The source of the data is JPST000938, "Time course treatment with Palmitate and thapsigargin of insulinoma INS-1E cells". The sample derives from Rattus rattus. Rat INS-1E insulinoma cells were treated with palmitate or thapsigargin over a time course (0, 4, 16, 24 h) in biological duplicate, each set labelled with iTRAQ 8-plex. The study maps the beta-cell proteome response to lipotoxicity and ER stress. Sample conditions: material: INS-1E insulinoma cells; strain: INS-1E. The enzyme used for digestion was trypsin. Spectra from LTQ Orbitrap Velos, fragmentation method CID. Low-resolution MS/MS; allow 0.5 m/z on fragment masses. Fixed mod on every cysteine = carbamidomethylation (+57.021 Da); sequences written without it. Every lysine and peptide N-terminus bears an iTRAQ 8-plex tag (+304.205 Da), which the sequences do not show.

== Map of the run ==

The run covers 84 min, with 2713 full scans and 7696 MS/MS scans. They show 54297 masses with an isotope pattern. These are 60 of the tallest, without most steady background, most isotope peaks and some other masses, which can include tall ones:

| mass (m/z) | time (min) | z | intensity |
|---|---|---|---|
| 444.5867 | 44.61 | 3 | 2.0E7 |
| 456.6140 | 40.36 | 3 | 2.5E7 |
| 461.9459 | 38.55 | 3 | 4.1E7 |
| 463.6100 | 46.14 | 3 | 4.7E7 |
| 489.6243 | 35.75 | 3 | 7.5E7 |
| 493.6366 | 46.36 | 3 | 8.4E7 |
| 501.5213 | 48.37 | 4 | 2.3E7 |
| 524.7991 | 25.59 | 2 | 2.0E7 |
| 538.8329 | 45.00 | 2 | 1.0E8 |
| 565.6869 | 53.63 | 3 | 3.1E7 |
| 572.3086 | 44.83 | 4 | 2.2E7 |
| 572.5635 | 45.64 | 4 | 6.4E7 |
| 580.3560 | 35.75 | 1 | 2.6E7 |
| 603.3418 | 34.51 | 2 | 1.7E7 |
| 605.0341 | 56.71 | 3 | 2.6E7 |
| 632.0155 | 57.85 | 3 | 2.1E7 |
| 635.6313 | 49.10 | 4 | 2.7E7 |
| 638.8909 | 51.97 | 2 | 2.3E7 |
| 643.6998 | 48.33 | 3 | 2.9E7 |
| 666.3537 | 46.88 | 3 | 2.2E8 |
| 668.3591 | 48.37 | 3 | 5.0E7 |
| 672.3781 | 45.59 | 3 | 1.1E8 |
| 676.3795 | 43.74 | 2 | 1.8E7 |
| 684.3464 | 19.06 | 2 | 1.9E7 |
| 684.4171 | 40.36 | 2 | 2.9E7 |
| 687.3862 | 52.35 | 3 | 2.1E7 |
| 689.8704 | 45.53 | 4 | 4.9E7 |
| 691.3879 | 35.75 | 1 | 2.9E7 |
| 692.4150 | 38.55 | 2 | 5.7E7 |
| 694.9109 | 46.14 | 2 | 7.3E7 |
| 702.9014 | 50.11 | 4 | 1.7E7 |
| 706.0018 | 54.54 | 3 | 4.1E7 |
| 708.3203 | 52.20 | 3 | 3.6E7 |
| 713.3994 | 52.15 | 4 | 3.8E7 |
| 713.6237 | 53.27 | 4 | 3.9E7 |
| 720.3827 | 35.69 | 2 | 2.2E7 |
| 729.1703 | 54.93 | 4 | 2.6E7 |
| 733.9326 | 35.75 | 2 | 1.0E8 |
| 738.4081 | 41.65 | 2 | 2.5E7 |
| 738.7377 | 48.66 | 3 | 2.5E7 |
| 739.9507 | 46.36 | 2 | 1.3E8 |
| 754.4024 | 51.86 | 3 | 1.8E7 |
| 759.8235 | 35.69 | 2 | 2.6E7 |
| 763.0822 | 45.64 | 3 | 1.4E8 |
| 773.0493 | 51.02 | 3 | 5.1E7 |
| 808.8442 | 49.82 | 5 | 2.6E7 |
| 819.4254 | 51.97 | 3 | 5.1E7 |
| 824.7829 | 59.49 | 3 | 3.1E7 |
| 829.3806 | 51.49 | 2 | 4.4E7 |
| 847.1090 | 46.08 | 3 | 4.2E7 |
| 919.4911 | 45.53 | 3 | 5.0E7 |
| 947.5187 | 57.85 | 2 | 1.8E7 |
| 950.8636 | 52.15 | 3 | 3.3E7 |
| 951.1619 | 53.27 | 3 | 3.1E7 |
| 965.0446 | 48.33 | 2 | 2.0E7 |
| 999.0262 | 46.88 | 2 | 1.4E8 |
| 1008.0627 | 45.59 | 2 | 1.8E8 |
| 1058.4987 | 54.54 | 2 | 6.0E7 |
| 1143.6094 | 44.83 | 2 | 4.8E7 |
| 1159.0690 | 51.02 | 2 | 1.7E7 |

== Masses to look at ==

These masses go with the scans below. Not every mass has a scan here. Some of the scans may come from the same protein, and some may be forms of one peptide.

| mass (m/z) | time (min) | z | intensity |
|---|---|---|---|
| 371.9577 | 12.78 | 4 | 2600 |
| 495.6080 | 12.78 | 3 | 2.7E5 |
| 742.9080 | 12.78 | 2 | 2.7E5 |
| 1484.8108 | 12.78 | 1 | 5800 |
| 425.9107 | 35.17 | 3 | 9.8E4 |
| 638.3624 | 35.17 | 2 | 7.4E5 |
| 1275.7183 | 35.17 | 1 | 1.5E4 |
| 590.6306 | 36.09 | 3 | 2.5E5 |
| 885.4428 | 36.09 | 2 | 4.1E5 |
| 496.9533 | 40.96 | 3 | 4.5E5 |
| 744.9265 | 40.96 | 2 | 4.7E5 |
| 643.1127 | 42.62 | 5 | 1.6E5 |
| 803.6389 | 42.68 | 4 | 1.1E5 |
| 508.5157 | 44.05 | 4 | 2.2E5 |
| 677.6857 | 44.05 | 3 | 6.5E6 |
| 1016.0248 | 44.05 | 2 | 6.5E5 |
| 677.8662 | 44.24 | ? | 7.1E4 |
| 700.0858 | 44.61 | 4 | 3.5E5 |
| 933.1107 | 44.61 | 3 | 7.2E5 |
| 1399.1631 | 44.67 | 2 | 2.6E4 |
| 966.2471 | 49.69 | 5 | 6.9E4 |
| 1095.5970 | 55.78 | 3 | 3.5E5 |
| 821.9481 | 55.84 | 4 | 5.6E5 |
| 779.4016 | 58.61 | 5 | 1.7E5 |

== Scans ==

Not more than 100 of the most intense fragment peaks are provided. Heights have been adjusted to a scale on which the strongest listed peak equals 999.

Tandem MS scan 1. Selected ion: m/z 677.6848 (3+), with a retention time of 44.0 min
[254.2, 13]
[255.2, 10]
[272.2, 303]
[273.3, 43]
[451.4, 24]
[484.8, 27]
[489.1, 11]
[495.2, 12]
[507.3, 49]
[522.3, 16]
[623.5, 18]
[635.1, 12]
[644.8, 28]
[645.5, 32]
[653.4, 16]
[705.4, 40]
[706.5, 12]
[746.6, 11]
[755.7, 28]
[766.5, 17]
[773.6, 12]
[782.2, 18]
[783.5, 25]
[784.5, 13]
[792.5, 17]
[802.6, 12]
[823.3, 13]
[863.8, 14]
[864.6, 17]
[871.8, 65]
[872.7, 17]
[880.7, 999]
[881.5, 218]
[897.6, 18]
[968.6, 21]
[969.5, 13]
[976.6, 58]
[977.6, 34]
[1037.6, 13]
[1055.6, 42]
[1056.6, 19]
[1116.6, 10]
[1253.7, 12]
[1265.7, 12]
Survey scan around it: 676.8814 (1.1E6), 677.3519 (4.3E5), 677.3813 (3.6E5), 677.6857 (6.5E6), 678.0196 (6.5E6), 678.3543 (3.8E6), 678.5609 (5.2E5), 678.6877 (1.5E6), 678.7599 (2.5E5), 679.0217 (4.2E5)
Candidate sequences:
1. SDYINASPIIEHDPR (very strong)
Labelled peaks: 272.2 y2, 484.8 b6 2+, 783.5 b4, 784.5 b4 isotope, 880.7 b13 2+, 968.6 b6, 969.5 b6 isotope, 976.6 y8, 977.6 y8 isotope, 1055.6 b7, 1056.6 b7 isotope

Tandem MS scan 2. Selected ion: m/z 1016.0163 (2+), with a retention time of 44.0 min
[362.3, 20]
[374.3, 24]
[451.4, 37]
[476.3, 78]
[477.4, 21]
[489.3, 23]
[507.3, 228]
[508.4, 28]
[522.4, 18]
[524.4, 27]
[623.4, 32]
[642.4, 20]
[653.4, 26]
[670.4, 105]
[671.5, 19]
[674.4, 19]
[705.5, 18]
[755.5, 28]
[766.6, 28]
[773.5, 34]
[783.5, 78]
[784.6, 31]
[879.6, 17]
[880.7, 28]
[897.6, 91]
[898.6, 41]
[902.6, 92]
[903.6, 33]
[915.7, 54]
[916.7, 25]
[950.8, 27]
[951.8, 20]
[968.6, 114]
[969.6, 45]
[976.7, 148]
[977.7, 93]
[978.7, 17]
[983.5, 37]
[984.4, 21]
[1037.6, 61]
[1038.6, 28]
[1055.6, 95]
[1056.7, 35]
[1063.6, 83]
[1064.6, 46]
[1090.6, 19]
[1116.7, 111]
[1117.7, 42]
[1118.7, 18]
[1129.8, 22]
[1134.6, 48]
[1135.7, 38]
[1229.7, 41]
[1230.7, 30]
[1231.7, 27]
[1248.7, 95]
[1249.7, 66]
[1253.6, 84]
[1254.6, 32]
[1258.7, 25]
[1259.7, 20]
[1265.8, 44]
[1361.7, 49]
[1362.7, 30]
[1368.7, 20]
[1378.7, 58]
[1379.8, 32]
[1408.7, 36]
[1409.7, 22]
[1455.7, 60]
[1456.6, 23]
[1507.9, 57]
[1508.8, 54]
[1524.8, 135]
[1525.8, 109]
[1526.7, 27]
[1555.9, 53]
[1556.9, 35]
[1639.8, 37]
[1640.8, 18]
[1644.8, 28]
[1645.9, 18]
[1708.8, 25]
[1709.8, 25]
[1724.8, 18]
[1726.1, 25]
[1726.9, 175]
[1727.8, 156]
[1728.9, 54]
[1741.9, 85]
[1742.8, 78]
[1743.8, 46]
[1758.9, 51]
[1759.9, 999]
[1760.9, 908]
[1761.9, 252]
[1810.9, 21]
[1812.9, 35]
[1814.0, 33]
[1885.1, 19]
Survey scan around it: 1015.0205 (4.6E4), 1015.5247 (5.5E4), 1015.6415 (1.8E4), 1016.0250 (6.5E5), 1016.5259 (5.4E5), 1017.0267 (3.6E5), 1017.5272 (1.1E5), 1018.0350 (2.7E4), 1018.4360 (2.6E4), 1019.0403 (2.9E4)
Same neutral mass as scan 1, at another charge and at about the same time. The peaks in common include scan 1's b4, b6, b7 and y8.
Candidate sequences:
1. SDYINASPIIEHDPR (strong)
Labelled peaks: 489.3 b2-H2O, 507.3 b2 or y4-NH3, 524.4 y4, 642.4 a3, 653.4 y5, 670.4 b3, 671.5 b3 isotope, 755.5 a4, 766.6 y6, 783.5 b4, 784.6 b4 isotope, 897.6 b5, 898.6 b5 isotope, 968.6 b6, 969.6 b6 isotope, 976.7 y8, 977.7 y8 isotope, 1037.6 b7-H2O, 1055.6 b7, 1056.7 b7 isotope, 1063.6 y9, 1064.6 y9 isotope, 1116.7 y10-H2O, 1248.7 y11, 1249.7 y11 isotope, 1265.8 b9, 1378.7 b10, 1379.8 b10 isotope, 1524.8 y13, 1525.8 y13 isotope, 1639.8 y14, 1640.8 y14 isotope, 1644.8 b12, 1645.9 b12 isotope, 1741.9 b13-H2O, 1742.8 b13-H2O isotope, 1759.9 b13, 1760.9 b13 isotope

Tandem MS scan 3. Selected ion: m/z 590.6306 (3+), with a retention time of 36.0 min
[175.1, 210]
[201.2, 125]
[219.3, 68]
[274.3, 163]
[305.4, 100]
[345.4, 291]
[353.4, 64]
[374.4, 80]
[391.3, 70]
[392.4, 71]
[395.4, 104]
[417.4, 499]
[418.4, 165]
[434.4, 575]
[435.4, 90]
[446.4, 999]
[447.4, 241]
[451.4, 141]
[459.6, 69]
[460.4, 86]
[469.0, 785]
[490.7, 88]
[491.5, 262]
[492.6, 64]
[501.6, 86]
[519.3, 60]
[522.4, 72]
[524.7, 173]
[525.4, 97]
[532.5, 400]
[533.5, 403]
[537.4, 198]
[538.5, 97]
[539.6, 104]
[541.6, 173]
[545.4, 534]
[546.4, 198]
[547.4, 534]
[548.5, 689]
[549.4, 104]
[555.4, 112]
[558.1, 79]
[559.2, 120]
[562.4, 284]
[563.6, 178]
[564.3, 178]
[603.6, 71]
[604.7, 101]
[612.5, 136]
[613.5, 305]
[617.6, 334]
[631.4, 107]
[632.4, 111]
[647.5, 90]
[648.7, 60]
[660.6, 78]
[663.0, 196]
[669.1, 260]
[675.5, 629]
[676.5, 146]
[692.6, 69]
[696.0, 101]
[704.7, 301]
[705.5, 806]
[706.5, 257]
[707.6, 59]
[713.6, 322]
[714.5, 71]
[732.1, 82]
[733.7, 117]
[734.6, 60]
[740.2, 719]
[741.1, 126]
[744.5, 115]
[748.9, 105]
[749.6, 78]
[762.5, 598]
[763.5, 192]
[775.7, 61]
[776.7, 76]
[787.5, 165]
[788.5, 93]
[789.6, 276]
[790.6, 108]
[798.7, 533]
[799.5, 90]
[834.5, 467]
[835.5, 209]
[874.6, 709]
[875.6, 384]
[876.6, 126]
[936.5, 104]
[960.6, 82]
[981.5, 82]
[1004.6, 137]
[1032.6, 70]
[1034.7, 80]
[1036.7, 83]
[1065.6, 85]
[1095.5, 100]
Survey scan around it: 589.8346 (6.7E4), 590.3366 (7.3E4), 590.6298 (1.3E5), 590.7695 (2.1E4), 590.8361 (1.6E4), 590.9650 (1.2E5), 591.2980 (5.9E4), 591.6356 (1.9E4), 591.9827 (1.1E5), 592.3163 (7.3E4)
Candidate sequences:
1. ELQNM(ox)ECVTAVR (very strong)
Labelled peaks: 175.1 y1, 274.3 y2, 345.4 y3, 353.4 y6 2+, 434.4 b1, 435.4 b1 isotope, 446.4 y4, 447.4 y4 isotope, 491.5 y8 2+, 533.5 b6 2+, 545.4 y5, 546.4 y5 isotope, 547.4 b2, 548.5 y9 2+, 612.5 y10 2+, 613.5 b7 2+, 647.5 a3, 663.0 b8 2+, 669.1 y11 2+, 675.5 b3, 676.5 b3 isotope, 704.7 b9-H2O 2+, 705.5 y6, 706.5 y6 isotope, 713.6 b9 2+, 740.2 b10-H2O 2+, 748.9 b10 2+, 789.6 b4 or b11-H2O 2+, 798.7 b11 2+, 834.5 y7, 835.5 y7 isotope, 936.5 b5, 981.5 y8, 1065.6 b6, 1095.5 y9

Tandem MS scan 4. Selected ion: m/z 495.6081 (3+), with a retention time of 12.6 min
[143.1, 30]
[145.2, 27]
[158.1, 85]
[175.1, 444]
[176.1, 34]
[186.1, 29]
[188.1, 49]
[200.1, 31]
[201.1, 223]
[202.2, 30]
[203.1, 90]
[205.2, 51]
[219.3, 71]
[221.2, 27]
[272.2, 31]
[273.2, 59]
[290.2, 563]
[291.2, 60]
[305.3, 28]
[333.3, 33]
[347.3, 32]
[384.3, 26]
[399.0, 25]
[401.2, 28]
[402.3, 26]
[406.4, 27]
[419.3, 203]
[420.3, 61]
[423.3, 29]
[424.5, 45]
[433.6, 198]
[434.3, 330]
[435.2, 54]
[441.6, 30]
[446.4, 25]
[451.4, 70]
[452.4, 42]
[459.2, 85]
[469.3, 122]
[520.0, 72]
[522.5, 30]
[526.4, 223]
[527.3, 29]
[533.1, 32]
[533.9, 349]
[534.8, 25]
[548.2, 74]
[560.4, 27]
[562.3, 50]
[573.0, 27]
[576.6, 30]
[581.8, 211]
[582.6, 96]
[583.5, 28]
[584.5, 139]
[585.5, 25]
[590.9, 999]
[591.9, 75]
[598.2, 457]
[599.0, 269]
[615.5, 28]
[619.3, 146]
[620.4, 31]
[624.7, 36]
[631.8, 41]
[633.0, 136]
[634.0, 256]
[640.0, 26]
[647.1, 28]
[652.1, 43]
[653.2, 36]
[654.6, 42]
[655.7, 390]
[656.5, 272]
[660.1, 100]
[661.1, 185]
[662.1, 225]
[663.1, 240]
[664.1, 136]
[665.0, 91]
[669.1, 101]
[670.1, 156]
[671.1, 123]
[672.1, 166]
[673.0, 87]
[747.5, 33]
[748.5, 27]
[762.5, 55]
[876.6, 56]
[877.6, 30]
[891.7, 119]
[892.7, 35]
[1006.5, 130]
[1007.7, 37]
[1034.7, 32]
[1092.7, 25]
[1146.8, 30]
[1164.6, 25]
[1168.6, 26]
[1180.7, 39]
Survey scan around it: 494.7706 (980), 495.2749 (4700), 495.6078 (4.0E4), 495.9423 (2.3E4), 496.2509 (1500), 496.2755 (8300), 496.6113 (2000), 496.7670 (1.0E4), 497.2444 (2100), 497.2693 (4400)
Candidate sequences:
1. EKAEEDR (very strong)
Labelled peaks: 158.1 y1-NH3, 175.1 y1, 273.2 y2-NH3, 290.2 y2, 401.2 y3-H2O, 406.4 a1, 419.3 y3, 420.3 y3 isotope, 434.3 b1, 435.2 b1 isotope, 469.3 b3 2+, 526.4 y6 2+, 533.9 b4 2+, 548.2 y4, 598.2 b5 2+, 619.3 y5, 620.4 y5 isotope, 655.7 b6 2+

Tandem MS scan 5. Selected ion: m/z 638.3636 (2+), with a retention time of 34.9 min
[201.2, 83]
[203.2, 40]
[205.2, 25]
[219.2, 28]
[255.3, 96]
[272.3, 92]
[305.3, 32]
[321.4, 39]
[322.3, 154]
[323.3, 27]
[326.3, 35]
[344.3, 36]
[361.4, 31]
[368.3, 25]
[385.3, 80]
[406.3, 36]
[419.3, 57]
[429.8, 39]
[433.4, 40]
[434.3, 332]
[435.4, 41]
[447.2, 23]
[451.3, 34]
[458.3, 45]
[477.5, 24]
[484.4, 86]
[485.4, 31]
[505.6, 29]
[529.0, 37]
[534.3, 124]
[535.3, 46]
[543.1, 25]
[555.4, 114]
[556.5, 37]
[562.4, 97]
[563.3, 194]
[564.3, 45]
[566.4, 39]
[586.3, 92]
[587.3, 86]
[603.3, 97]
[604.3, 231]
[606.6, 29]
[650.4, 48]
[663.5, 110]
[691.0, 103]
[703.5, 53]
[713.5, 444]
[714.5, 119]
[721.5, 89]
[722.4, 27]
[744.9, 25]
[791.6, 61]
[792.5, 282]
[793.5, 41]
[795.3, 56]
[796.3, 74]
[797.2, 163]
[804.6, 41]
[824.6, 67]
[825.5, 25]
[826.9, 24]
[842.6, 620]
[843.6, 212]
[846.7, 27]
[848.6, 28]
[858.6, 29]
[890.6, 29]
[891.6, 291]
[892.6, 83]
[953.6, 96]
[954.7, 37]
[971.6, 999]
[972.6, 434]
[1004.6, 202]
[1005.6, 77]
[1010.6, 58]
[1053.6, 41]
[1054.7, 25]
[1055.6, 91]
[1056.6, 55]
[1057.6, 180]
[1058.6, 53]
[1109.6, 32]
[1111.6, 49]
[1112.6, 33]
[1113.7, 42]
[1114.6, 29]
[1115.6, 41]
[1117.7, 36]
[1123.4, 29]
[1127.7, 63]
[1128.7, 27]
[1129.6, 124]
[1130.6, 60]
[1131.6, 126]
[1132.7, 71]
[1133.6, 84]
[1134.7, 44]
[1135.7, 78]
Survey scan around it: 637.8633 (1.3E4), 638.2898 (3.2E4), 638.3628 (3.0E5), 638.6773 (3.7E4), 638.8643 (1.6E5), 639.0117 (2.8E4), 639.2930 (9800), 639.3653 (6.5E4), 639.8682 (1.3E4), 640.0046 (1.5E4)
Candidate sequences:
1. EESAAVLPR (very strong)
Labelled peaks: 255.3 y2-NH3, 272.3 y2, 368.3 y3-NH3, 385.3 y3, 406.3 a1, 434.3 b1, 435.4 b1 isotope, 484.4 y4, 485.4 y4 isotope, 555.4 y5, 556.5 y5 isotope, 563.3 b2, 564.3 b2 isotope, 650.4 b3, 703.5 b4-H2O, 713.5 y7, 714.5 y7 isotope, 721.5 b4, 722.4 b4 isotope, 792.5 b5, 793.5 b5 isotope, 824.6 y8-H2O, 842.6 y8, 843.6 y8 isotope, 891.6 b6, 892.6 b6 isotope, 1004.6 b7, 1005.6 b7 isotope

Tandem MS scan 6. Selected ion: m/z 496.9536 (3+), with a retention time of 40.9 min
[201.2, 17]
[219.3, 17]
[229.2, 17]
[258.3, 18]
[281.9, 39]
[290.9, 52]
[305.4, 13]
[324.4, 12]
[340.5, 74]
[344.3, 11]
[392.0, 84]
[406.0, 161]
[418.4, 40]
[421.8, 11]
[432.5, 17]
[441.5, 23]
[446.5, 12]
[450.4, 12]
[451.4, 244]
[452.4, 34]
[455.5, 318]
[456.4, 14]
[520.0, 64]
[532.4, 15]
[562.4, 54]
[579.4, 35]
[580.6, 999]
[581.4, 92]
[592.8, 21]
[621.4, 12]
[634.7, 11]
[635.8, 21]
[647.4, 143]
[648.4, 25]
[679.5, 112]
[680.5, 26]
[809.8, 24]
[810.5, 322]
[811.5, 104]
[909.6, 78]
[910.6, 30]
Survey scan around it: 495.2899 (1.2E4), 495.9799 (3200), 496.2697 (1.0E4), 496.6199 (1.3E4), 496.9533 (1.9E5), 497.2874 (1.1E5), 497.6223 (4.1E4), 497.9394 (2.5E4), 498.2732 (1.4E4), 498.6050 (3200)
Candidate sequences:
1. INDYVEK (strong)
Labelled peaks: 290.9 y2 2+, 340.5 y3 2+, 406.0 b4 2+, 418.4 b1, 451.4 y1, 452.4 y1 isotope, 455.5 b5 2+, 520.0 b6 2+, 532.4 b2, 562.4 y2-H2O, 580.6 y2, 581.4 y2 isotope, 647.4 b3, 648.4 b3 isotope, 679.5 y3, 680.5 y3 isotope, 810.5 b4, 811.5 b4 isotope, 909.6 b5, 910.6 b5 isotope

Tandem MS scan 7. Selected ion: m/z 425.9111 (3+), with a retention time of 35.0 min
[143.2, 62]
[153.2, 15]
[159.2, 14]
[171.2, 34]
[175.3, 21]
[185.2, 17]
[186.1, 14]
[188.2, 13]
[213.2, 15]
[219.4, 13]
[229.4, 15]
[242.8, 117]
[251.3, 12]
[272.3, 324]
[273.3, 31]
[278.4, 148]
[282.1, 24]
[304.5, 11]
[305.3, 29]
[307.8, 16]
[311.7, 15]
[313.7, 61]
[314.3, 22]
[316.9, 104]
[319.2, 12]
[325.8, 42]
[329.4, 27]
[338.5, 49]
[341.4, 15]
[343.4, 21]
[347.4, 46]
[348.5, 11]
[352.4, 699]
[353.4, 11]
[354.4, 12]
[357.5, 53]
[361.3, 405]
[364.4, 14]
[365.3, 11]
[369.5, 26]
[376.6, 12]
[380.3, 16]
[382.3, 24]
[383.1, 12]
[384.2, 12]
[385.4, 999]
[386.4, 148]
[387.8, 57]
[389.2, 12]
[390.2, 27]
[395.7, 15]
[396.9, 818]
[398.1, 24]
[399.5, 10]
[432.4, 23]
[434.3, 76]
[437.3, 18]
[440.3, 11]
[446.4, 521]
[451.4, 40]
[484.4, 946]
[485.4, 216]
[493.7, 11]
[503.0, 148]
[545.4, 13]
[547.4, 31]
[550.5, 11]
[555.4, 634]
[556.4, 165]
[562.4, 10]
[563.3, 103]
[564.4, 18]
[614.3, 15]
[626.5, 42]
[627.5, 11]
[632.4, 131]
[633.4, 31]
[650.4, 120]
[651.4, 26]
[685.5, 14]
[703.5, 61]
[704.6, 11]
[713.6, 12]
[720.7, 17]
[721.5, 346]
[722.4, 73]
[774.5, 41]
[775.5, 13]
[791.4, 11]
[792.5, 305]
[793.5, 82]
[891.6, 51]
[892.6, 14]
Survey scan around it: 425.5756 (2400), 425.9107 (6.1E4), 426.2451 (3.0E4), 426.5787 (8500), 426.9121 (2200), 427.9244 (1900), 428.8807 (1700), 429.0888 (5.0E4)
Same neutral mass as scan 5, at another charge and at about the same time. The peaks in common include scan 5's b3, b4, b5, b6, y2, y3, y4 and y5.
Candidate sequences:
1. EESAAVLPR (very strong)
Labelled peaks: 175.3 y1, 242.8 y4 2+, 272.3 y2, 278.4 y5 2+, 313.7 y6 2+, 352.4 b4-H2O 2+, 357.5 y7 2+, 361.3 b4 2+, 385.4 y3, 386.4 y3 isotope, 387.8 b5-H2O 2+, 396.9 b5 2+, 434.3 b1, 446.4 b6 2+, 484.4 y4, 485.4 y4 isotope, 503.0 b7 2+, 555.4 y5, 556.4 y5 isotope, 563.3 b2, 564.4 b2 isotope, 626.5 y6, 627.5 y6 isotope, 632.4 b3-H2O, 633.4 b3-H2O isotope, 650.4 b3, 651.4 b3 isotope, 703.5 b4-H2O, 704.6 b4-H2O isotope, 721.5 b4, 722.4 b4 isotope, 774.5 b5-H2O, 775.5 b5-H2O isotope, 792.5 b5, 793.5 b5 isotope, 891.6 b6, 892.6 b6 isotope

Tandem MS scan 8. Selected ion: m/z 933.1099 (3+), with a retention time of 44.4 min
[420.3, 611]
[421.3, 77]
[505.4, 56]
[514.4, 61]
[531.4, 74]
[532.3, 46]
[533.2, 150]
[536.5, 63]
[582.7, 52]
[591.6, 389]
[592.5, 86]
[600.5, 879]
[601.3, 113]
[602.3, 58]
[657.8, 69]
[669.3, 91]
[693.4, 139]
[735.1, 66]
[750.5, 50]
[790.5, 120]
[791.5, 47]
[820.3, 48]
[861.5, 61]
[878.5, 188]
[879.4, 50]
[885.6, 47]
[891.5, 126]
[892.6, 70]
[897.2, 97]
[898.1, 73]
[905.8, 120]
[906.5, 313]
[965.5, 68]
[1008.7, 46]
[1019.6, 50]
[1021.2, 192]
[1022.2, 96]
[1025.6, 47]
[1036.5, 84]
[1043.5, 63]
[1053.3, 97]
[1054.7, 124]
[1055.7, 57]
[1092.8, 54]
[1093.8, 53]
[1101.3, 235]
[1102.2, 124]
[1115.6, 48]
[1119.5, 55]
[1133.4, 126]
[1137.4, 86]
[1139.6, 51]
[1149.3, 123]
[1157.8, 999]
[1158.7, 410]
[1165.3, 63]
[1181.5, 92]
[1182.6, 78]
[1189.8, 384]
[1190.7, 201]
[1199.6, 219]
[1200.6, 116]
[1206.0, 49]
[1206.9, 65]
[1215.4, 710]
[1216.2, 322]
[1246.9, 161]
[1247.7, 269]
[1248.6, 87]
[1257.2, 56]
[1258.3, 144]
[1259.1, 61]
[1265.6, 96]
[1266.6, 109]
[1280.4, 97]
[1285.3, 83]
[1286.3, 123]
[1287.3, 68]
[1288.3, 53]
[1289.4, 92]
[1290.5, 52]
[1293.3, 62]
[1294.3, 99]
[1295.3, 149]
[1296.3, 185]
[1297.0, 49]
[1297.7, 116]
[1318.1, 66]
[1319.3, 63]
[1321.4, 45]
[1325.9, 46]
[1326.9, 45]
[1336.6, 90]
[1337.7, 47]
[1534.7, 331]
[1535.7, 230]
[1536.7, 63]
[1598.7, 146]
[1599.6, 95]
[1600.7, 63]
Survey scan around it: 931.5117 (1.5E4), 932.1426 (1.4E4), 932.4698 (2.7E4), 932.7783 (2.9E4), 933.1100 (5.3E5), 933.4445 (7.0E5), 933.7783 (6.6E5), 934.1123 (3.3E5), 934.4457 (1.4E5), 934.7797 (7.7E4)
Candidate sequences:
1. DLCGQSATQAM(ox)DQYTFELSRR (very strong)
Labelled peaks: 420.3 b1, 421.3 b1 isotope, 505.4 a2, 514.4 y4-NH3, 531.4 y4, 533.2 b2, 536.5 y8 2+, 600.5 y9 2+, 657.8 y10 2+, 669.3 b10 2+, 693.4 b3, 750.5 b4, 790.5 y6-NH3, 791.5 y6-NH3 isotope, 861.5 b5-NH3, 878.5 b5, 879.4 b5 isotope, 891.5 y7-NH3, 892.6 y7-NH3 isotope, 965.5 b6, 1019.6 b7-NH3, 1036.5 b7, 1053.3 y18 2+, 1119.5 b8-H2O, 1133.4 y19 2+, 1137.4 b8, 1189.8 y20 2+, 1199.6 y9, 1200.6 y9 isotope, 1247.7 b9-H2O, 1248.6 b9-H2O isotope, 1265.6 b9, 1297.7 y10-NH3, 1336.6 b10, 1337.7 b10 isotope, 1598.7 b12, 1599.6 b12 isotope

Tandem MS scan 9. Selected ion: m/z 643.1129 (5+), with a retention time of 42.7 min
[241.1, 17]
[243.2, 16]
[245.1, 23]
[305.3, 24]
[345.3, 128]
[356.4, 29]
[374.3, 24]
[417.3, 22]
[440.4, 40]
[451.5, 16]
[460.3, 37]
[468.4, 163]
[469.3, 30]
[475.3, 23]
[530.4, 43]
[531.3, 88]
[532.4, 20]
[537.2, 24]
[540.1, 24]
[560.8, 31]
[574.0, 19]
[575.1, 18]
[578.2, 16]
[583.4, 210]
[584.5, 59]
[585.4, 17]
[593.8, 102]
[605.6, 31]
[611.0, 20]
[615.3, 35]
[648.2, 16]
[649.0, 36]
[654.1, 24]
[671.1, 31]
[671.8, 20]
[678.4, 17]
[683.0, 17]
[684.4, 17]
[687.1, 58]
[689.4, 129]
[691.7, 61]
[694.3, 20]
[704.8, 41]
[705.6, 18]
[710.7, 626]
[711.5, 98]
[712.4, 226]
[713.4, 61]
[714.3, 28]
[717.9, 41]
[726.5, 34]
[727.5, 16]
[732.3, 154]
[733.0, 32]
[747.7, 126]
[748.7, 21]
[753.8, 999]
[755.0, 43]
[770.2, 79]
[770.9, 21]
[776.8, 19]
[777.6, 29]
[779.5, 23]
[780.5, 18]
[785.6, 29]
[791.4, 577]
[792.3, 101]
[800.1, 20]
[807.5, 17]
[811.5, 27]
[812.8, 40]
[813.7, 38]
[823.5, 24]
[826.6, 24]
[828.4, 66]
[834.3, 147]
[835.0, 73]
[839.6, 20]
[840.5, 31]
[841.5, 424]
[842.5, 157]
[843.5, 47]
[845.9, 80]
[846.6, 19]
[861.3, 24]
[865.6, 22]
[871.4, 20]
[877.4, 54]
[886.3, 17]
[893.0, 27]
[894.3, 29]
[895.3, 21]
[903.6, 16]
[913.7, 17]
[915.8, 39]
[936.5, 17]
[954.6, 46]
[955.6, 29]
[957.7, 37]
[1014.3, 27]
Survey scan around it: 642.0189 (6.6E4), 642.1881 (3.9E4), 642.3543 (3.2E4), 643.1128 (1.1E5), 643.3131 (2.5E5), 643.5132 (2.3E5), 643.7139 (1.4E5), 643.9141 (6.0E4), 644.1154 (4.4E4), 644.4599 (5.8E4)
Candidate sequences:
1. YDEELEGERPHSFRLEQGGM(ox)ADGLR (very strong)
Labelled peaks: 345.3 y3, 460.3 y4, 468.4 b1, 469.3 b1 isotope, 531.3 y5, 532.4 y5 isotope, 583.4 b2, 584.5 b2 isotope, 710.7 y19 3+, 712.4 b3, 747.7 y20-H2O 3+ or y20-NH3 3+, 753.8 y20 3+, 791.4 y21 3+, 834.3 y22 3+, 841.5 b4, 842.5 b4 isotope, 954.6 b5, 955.6 b5 isotope

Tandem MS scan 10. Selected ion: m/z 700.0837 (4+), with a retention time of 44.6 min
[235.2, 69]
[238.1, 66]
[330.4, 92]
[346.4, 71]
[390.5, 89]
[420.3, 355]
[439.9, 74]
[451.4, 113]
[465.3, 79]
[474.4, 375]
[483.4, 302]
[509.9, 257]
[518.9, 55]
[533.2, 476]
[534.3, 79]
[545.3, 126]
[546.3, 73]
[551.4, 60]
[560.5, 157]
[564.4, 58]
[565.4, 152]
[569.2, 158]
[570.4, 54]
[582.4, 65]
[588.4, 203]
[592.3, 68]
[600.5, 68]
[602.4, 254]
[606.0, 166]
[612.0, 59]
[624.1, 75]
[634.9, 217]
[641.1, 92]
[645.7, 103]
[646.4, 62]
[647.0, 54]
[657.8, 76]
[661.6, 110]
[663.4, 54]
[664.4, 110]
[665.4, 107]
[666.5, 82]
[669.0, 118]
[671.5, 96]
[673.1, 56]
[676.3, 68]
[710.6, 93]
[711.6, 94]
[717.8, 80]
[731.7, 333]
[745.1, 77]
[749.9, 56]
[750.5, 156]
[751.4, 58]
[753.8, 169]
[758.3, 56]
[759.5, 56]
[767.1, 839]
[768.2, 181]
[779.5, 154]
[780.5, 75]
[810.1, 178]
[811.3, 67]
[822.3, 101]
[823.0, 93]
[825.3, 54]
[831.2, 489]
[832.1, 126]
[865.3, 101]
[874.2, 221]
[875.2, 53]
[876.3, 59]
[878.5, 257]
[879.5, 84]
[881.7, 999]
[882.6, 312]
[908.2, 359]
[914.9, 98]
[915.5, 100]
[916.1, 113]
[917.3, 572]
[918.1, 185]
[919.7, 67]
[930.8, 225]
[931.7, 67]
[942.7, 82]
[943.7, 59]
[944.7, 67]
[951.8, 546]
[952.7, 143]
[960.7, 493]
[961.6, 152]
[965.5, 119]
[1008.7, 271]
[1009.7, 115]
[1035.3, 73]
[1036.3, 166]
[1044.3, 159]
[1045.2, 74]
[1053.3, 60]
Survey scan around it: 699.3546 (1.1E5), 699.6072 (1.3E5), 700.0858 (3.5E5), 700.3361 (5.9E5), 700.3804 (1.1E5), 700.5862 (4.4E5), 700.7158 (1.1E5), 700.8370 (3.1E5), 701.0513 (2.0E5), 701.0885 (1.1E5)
The same neutral mass as scan 8, in a different charge state and at about the same time. Recurring here: that scan's b1, b2, b4, b5, b6, b7, b10 2+ and y10 2+.
Candidate sequences:
1. DLCGQSATQAM(ox)DQYTFELSRR (very strong)
Labelled peaks: 420.3 b1, 483.4 b6 2+, 533.2 b2, 534.3 b2 isotope, 657.8 y10 2+, 669.0 b10 2+, 731.7 y11 2+, 750.5 b4, 751.4 b4 isotope, 767.1 y12 2+, 831.2 y13 2+, 878.5 b5, 879.5 b5 isotope, 881.7 y14 2+, 908.2 y7, 917.3 y15 2+, 960.7 y16 2+, 965.5 b6, 1036.3 b7

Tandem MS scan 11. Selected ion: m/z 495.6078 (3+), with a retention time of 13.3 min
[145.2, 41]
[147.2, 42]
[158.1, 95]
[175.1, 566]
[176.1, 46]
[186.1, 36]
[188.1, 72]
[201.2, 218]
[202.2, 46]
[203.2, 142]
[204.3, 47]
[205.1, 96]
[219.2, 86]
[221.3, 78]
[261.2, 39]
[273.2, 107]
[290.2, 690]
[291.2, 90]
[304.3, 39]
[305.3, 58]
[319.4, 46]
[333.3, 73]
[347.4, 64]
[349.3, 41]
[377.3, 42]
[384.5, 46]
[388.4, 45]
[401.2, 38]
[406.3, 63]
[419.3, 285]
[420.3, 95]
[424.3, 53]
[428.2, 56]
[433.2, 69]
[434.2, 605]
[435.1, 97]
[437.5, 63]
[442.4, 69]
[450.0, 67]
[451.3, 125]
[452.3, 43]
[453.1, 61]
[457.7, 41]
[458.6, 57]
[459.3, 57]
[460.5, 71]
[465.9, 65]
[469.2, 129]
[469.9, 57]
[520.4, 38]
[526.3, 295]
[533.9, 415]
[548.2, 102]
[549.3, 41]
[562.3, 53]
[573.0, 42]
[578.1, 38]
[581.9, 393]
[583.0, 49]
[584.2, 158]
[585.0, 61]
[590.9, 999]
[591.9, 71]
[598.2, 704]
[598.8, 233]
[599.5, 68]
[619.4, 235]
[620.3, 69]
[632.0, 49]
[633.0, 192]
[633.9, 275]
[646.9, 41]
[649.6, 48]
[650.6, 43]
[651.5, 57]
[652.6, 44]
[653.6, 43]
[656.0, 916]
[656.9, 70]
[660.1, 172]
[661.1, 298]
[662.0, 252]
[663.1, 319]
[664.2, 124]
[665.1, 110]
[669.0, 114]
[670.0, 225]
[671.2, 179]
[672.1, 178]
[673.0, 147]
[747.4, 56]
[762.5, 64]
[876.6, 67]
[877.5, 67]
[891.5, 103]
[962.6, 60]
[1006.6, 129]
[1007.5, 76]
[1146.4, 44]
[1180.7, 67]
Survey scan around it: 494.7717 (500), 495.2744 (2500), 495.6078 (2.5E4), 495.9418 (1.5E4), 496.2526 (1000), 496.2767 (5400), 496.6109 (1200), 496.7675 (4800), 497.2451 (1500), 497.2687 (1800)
Same precursor as scan 4. The peaks in common include scan 4's b5 2+, b6 2+, y1, y2, y3, y4, y5 and y6 2+.
Candidate sequences:
1. EKAEEDR (very strong)
Labelled peaks: 158.1 y1-NH3, 175.1 y1, 273.2 y2-NH3, 290.2 y2, 401.2 y3-H2O, 406.3 a1, 419.3 y3, 420.3 y3 isotope, 434.2 b1 or b2 2+, 526.3 y6 2+, 533.9 b4 2+, 548.2 y4, 549.3 y4 isotope, 598.2 b5 2+, 619.4 y5, 620.3 y5 isotope, 656.0 b6 2+

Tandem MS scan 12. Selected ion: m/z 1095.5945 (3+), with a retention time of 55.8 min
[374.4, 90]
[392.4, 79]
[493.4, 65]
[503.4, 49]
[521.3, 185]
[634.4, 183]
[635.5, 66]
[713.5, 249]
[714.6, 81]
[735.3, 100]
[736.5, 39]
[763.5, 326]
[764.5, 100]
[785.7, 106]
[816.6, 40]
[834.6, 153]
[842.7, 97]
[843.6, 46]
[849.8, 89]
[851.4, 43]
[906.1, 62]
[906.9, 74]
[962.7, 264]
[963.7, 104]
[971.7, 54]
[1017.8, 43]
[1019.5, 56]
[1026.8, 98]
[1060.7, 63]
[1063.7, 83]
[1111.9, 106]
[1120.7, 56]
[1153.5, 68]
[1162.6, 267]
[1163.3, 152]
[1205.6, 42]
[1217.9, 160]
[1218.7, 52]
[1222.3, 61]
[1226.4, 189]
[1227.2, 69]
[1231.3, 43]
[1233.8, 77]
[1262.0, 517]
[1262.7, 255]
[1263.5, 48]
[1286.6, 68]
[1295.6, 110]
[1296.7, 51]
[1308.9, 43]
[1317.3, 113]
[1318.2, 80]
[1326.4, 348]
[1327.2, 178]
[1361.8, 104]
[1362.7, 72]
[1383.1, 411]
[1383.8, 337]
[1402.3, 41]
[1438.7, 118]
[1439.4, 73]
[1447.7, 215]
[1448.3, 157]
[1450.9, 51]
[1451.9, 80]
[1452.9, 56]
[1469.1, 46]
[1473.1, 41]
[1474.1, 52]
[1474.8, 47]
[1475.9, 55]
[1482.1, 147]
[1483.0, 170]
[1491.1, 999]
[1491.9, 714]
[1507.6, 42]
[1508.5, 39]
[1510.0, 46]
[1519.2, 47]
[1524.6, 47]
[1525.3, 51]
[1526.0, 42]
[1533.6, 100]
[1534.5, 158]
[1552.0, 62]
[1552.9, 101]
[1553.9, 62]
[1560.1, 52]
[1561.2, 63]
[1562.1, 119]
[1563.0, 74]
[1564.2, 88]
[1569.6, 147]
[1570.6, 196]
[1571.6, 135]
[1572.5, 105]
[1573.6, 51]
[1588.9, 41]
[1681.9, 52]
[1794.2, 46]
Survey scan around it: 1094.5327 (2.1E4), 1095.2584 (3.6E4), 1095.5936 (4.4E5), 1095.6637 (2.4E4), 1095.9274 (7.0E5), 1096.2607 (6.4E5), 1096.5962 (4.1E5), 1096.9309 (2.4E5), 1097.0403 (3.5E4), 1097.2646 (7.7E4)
Candidate sequences:
1. SELEAQTGLQILQTGVGQREESAAVLPR (very strong)
Labelled peaks: 392.4 b1, 493.4 a2, 503.4 b2-H2O, 521.3 b2, 634.4 b3, 635.5 b3 isotope, 713.5 y7, 714.6 y7 isotope, 763.5 b4, 764.5 b4 isotope, 785.7 y15 2+, 834.6 b5, 842.7 y8, 843.6 y8 isotope, 849.8 y16 2+, 906.1 y17 2+, 962.7 y18 2+ or b6, 971.7 y9, 1026.8 y19 2+, 1063.7 b7, 1111.9 y21 2+, 1120.7 b8, 1162.6 y22 2+, 1222.3 b20 2+, 1226.4 y23 2+, 1233.8 b9, 1262.0 y24 2+, 1317.3 y25-H2O 2+, 1326.4 y25 2+, 1361.8 b10, 1362.7 b10 isotope, 1383.1 y26 2+, 1447.7 y27 2+, 1451.9 y14-NH3, 1452.9 y14-NH3 isotope, 1474.8 b11, 1507.6 b26 2+, 1552.9 y15-NH3, 1553.9 y15-NH3 isotope

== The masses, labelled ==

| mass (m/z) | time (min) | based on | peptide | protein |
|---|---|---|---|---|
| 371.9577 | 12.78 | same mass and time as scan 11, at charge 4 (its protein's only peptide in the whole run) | EKAEEDR | Atp5if1 (rests on one peptide) |
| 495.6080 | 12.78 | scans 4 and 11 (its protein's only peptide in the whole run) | EKAEEDR | Atp5if1 (rests on one peptide) |
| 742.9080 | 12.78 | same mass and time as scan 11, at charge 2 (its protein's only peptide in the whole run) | EKAEEDR | Atp5if1 (rests on one peptide) |
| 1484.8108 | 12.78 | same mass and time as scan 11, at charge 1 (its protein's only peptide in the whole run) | EKAEEDR | Atp5if1 (rests on one peptide) |
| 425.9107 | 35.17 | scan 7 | EESAAVLPR | Ptprn |
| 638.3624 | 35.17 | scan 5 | EESAAVLPR | Ptprn |
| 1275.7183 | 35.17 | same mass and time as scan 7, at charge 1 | EESAAVLPR | Ptprn |
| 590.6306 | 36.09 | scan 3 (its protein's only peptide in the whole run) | ELQNM(ox)ECVTAVR | Hectd4 (rests on one peptide) |
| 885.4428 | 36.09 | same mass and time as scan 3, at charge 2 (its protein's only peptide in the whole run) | ELQNM(ox)ECVTAVR | Hectd4 (rests on one peptide) |
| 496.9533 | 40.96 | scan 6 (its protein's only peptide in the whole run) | INDYVEK | SERPINA1 of Bos taurus, a contaminant (rests on one peptide) |
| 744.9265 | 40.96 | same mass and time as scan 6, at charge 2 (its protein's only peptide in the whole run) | INDYVEK | SERPINA1 of Bos taurus, a contaminant (rests on one peptide) |
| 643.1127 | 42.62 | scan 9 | YDEELEGERPHSFRLEQGGM(ox)ADGLR | Sart1 |
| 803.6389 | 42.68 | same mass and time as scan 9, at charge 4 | YDEELEGERPHSFRLEQGGM(ox)ADGLR | Sart1 |
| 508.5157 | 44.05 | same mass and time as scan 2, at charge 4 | SDYINASPIIEHDPR | Ptprn |
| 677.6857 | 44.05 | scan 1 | SDYINASPIIEHDPR | Ptprn |
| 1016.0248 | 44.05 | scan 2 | SDYINASPIIEHDPR | Ptprn |
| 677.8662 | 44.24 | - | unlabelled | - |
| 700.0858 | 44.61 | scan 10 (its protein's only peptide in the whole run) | DLCGQSATQAM(ox)DQYTFELSRR | Gc (rests on one peptide) |
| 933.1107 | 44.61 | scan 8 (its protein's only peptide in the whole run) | DLCGQSATQAM(ox)DQYTFELSRR | Gc (rests on one peptide) |
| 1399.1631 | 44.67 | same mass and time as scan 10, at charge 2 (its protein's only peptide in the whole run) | DLCGQSATQAM(ox)DQYTFELSRR | Gc (rests on one peptide) |
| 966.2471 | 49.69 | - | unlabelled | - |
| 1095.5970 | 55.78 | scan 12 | SELEAQTGLQILQTGVGQREESAAVLPR | Ptprn |
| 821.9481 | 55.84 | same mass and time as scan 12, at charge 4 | SELEAQTGLQILQTGVGQREESAAVLPR | Ptprn |
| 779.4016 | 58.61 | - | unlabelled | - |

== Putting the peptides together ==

- Scans 1, 2, 5, 7 and 12: 3 peptides of Receptor-type tyrosine-protein phosphatase-like N (Ptprn, Q63259, Rattus norvegicus). These scans cover residues 543-570 and 766-780 of its 983 residues.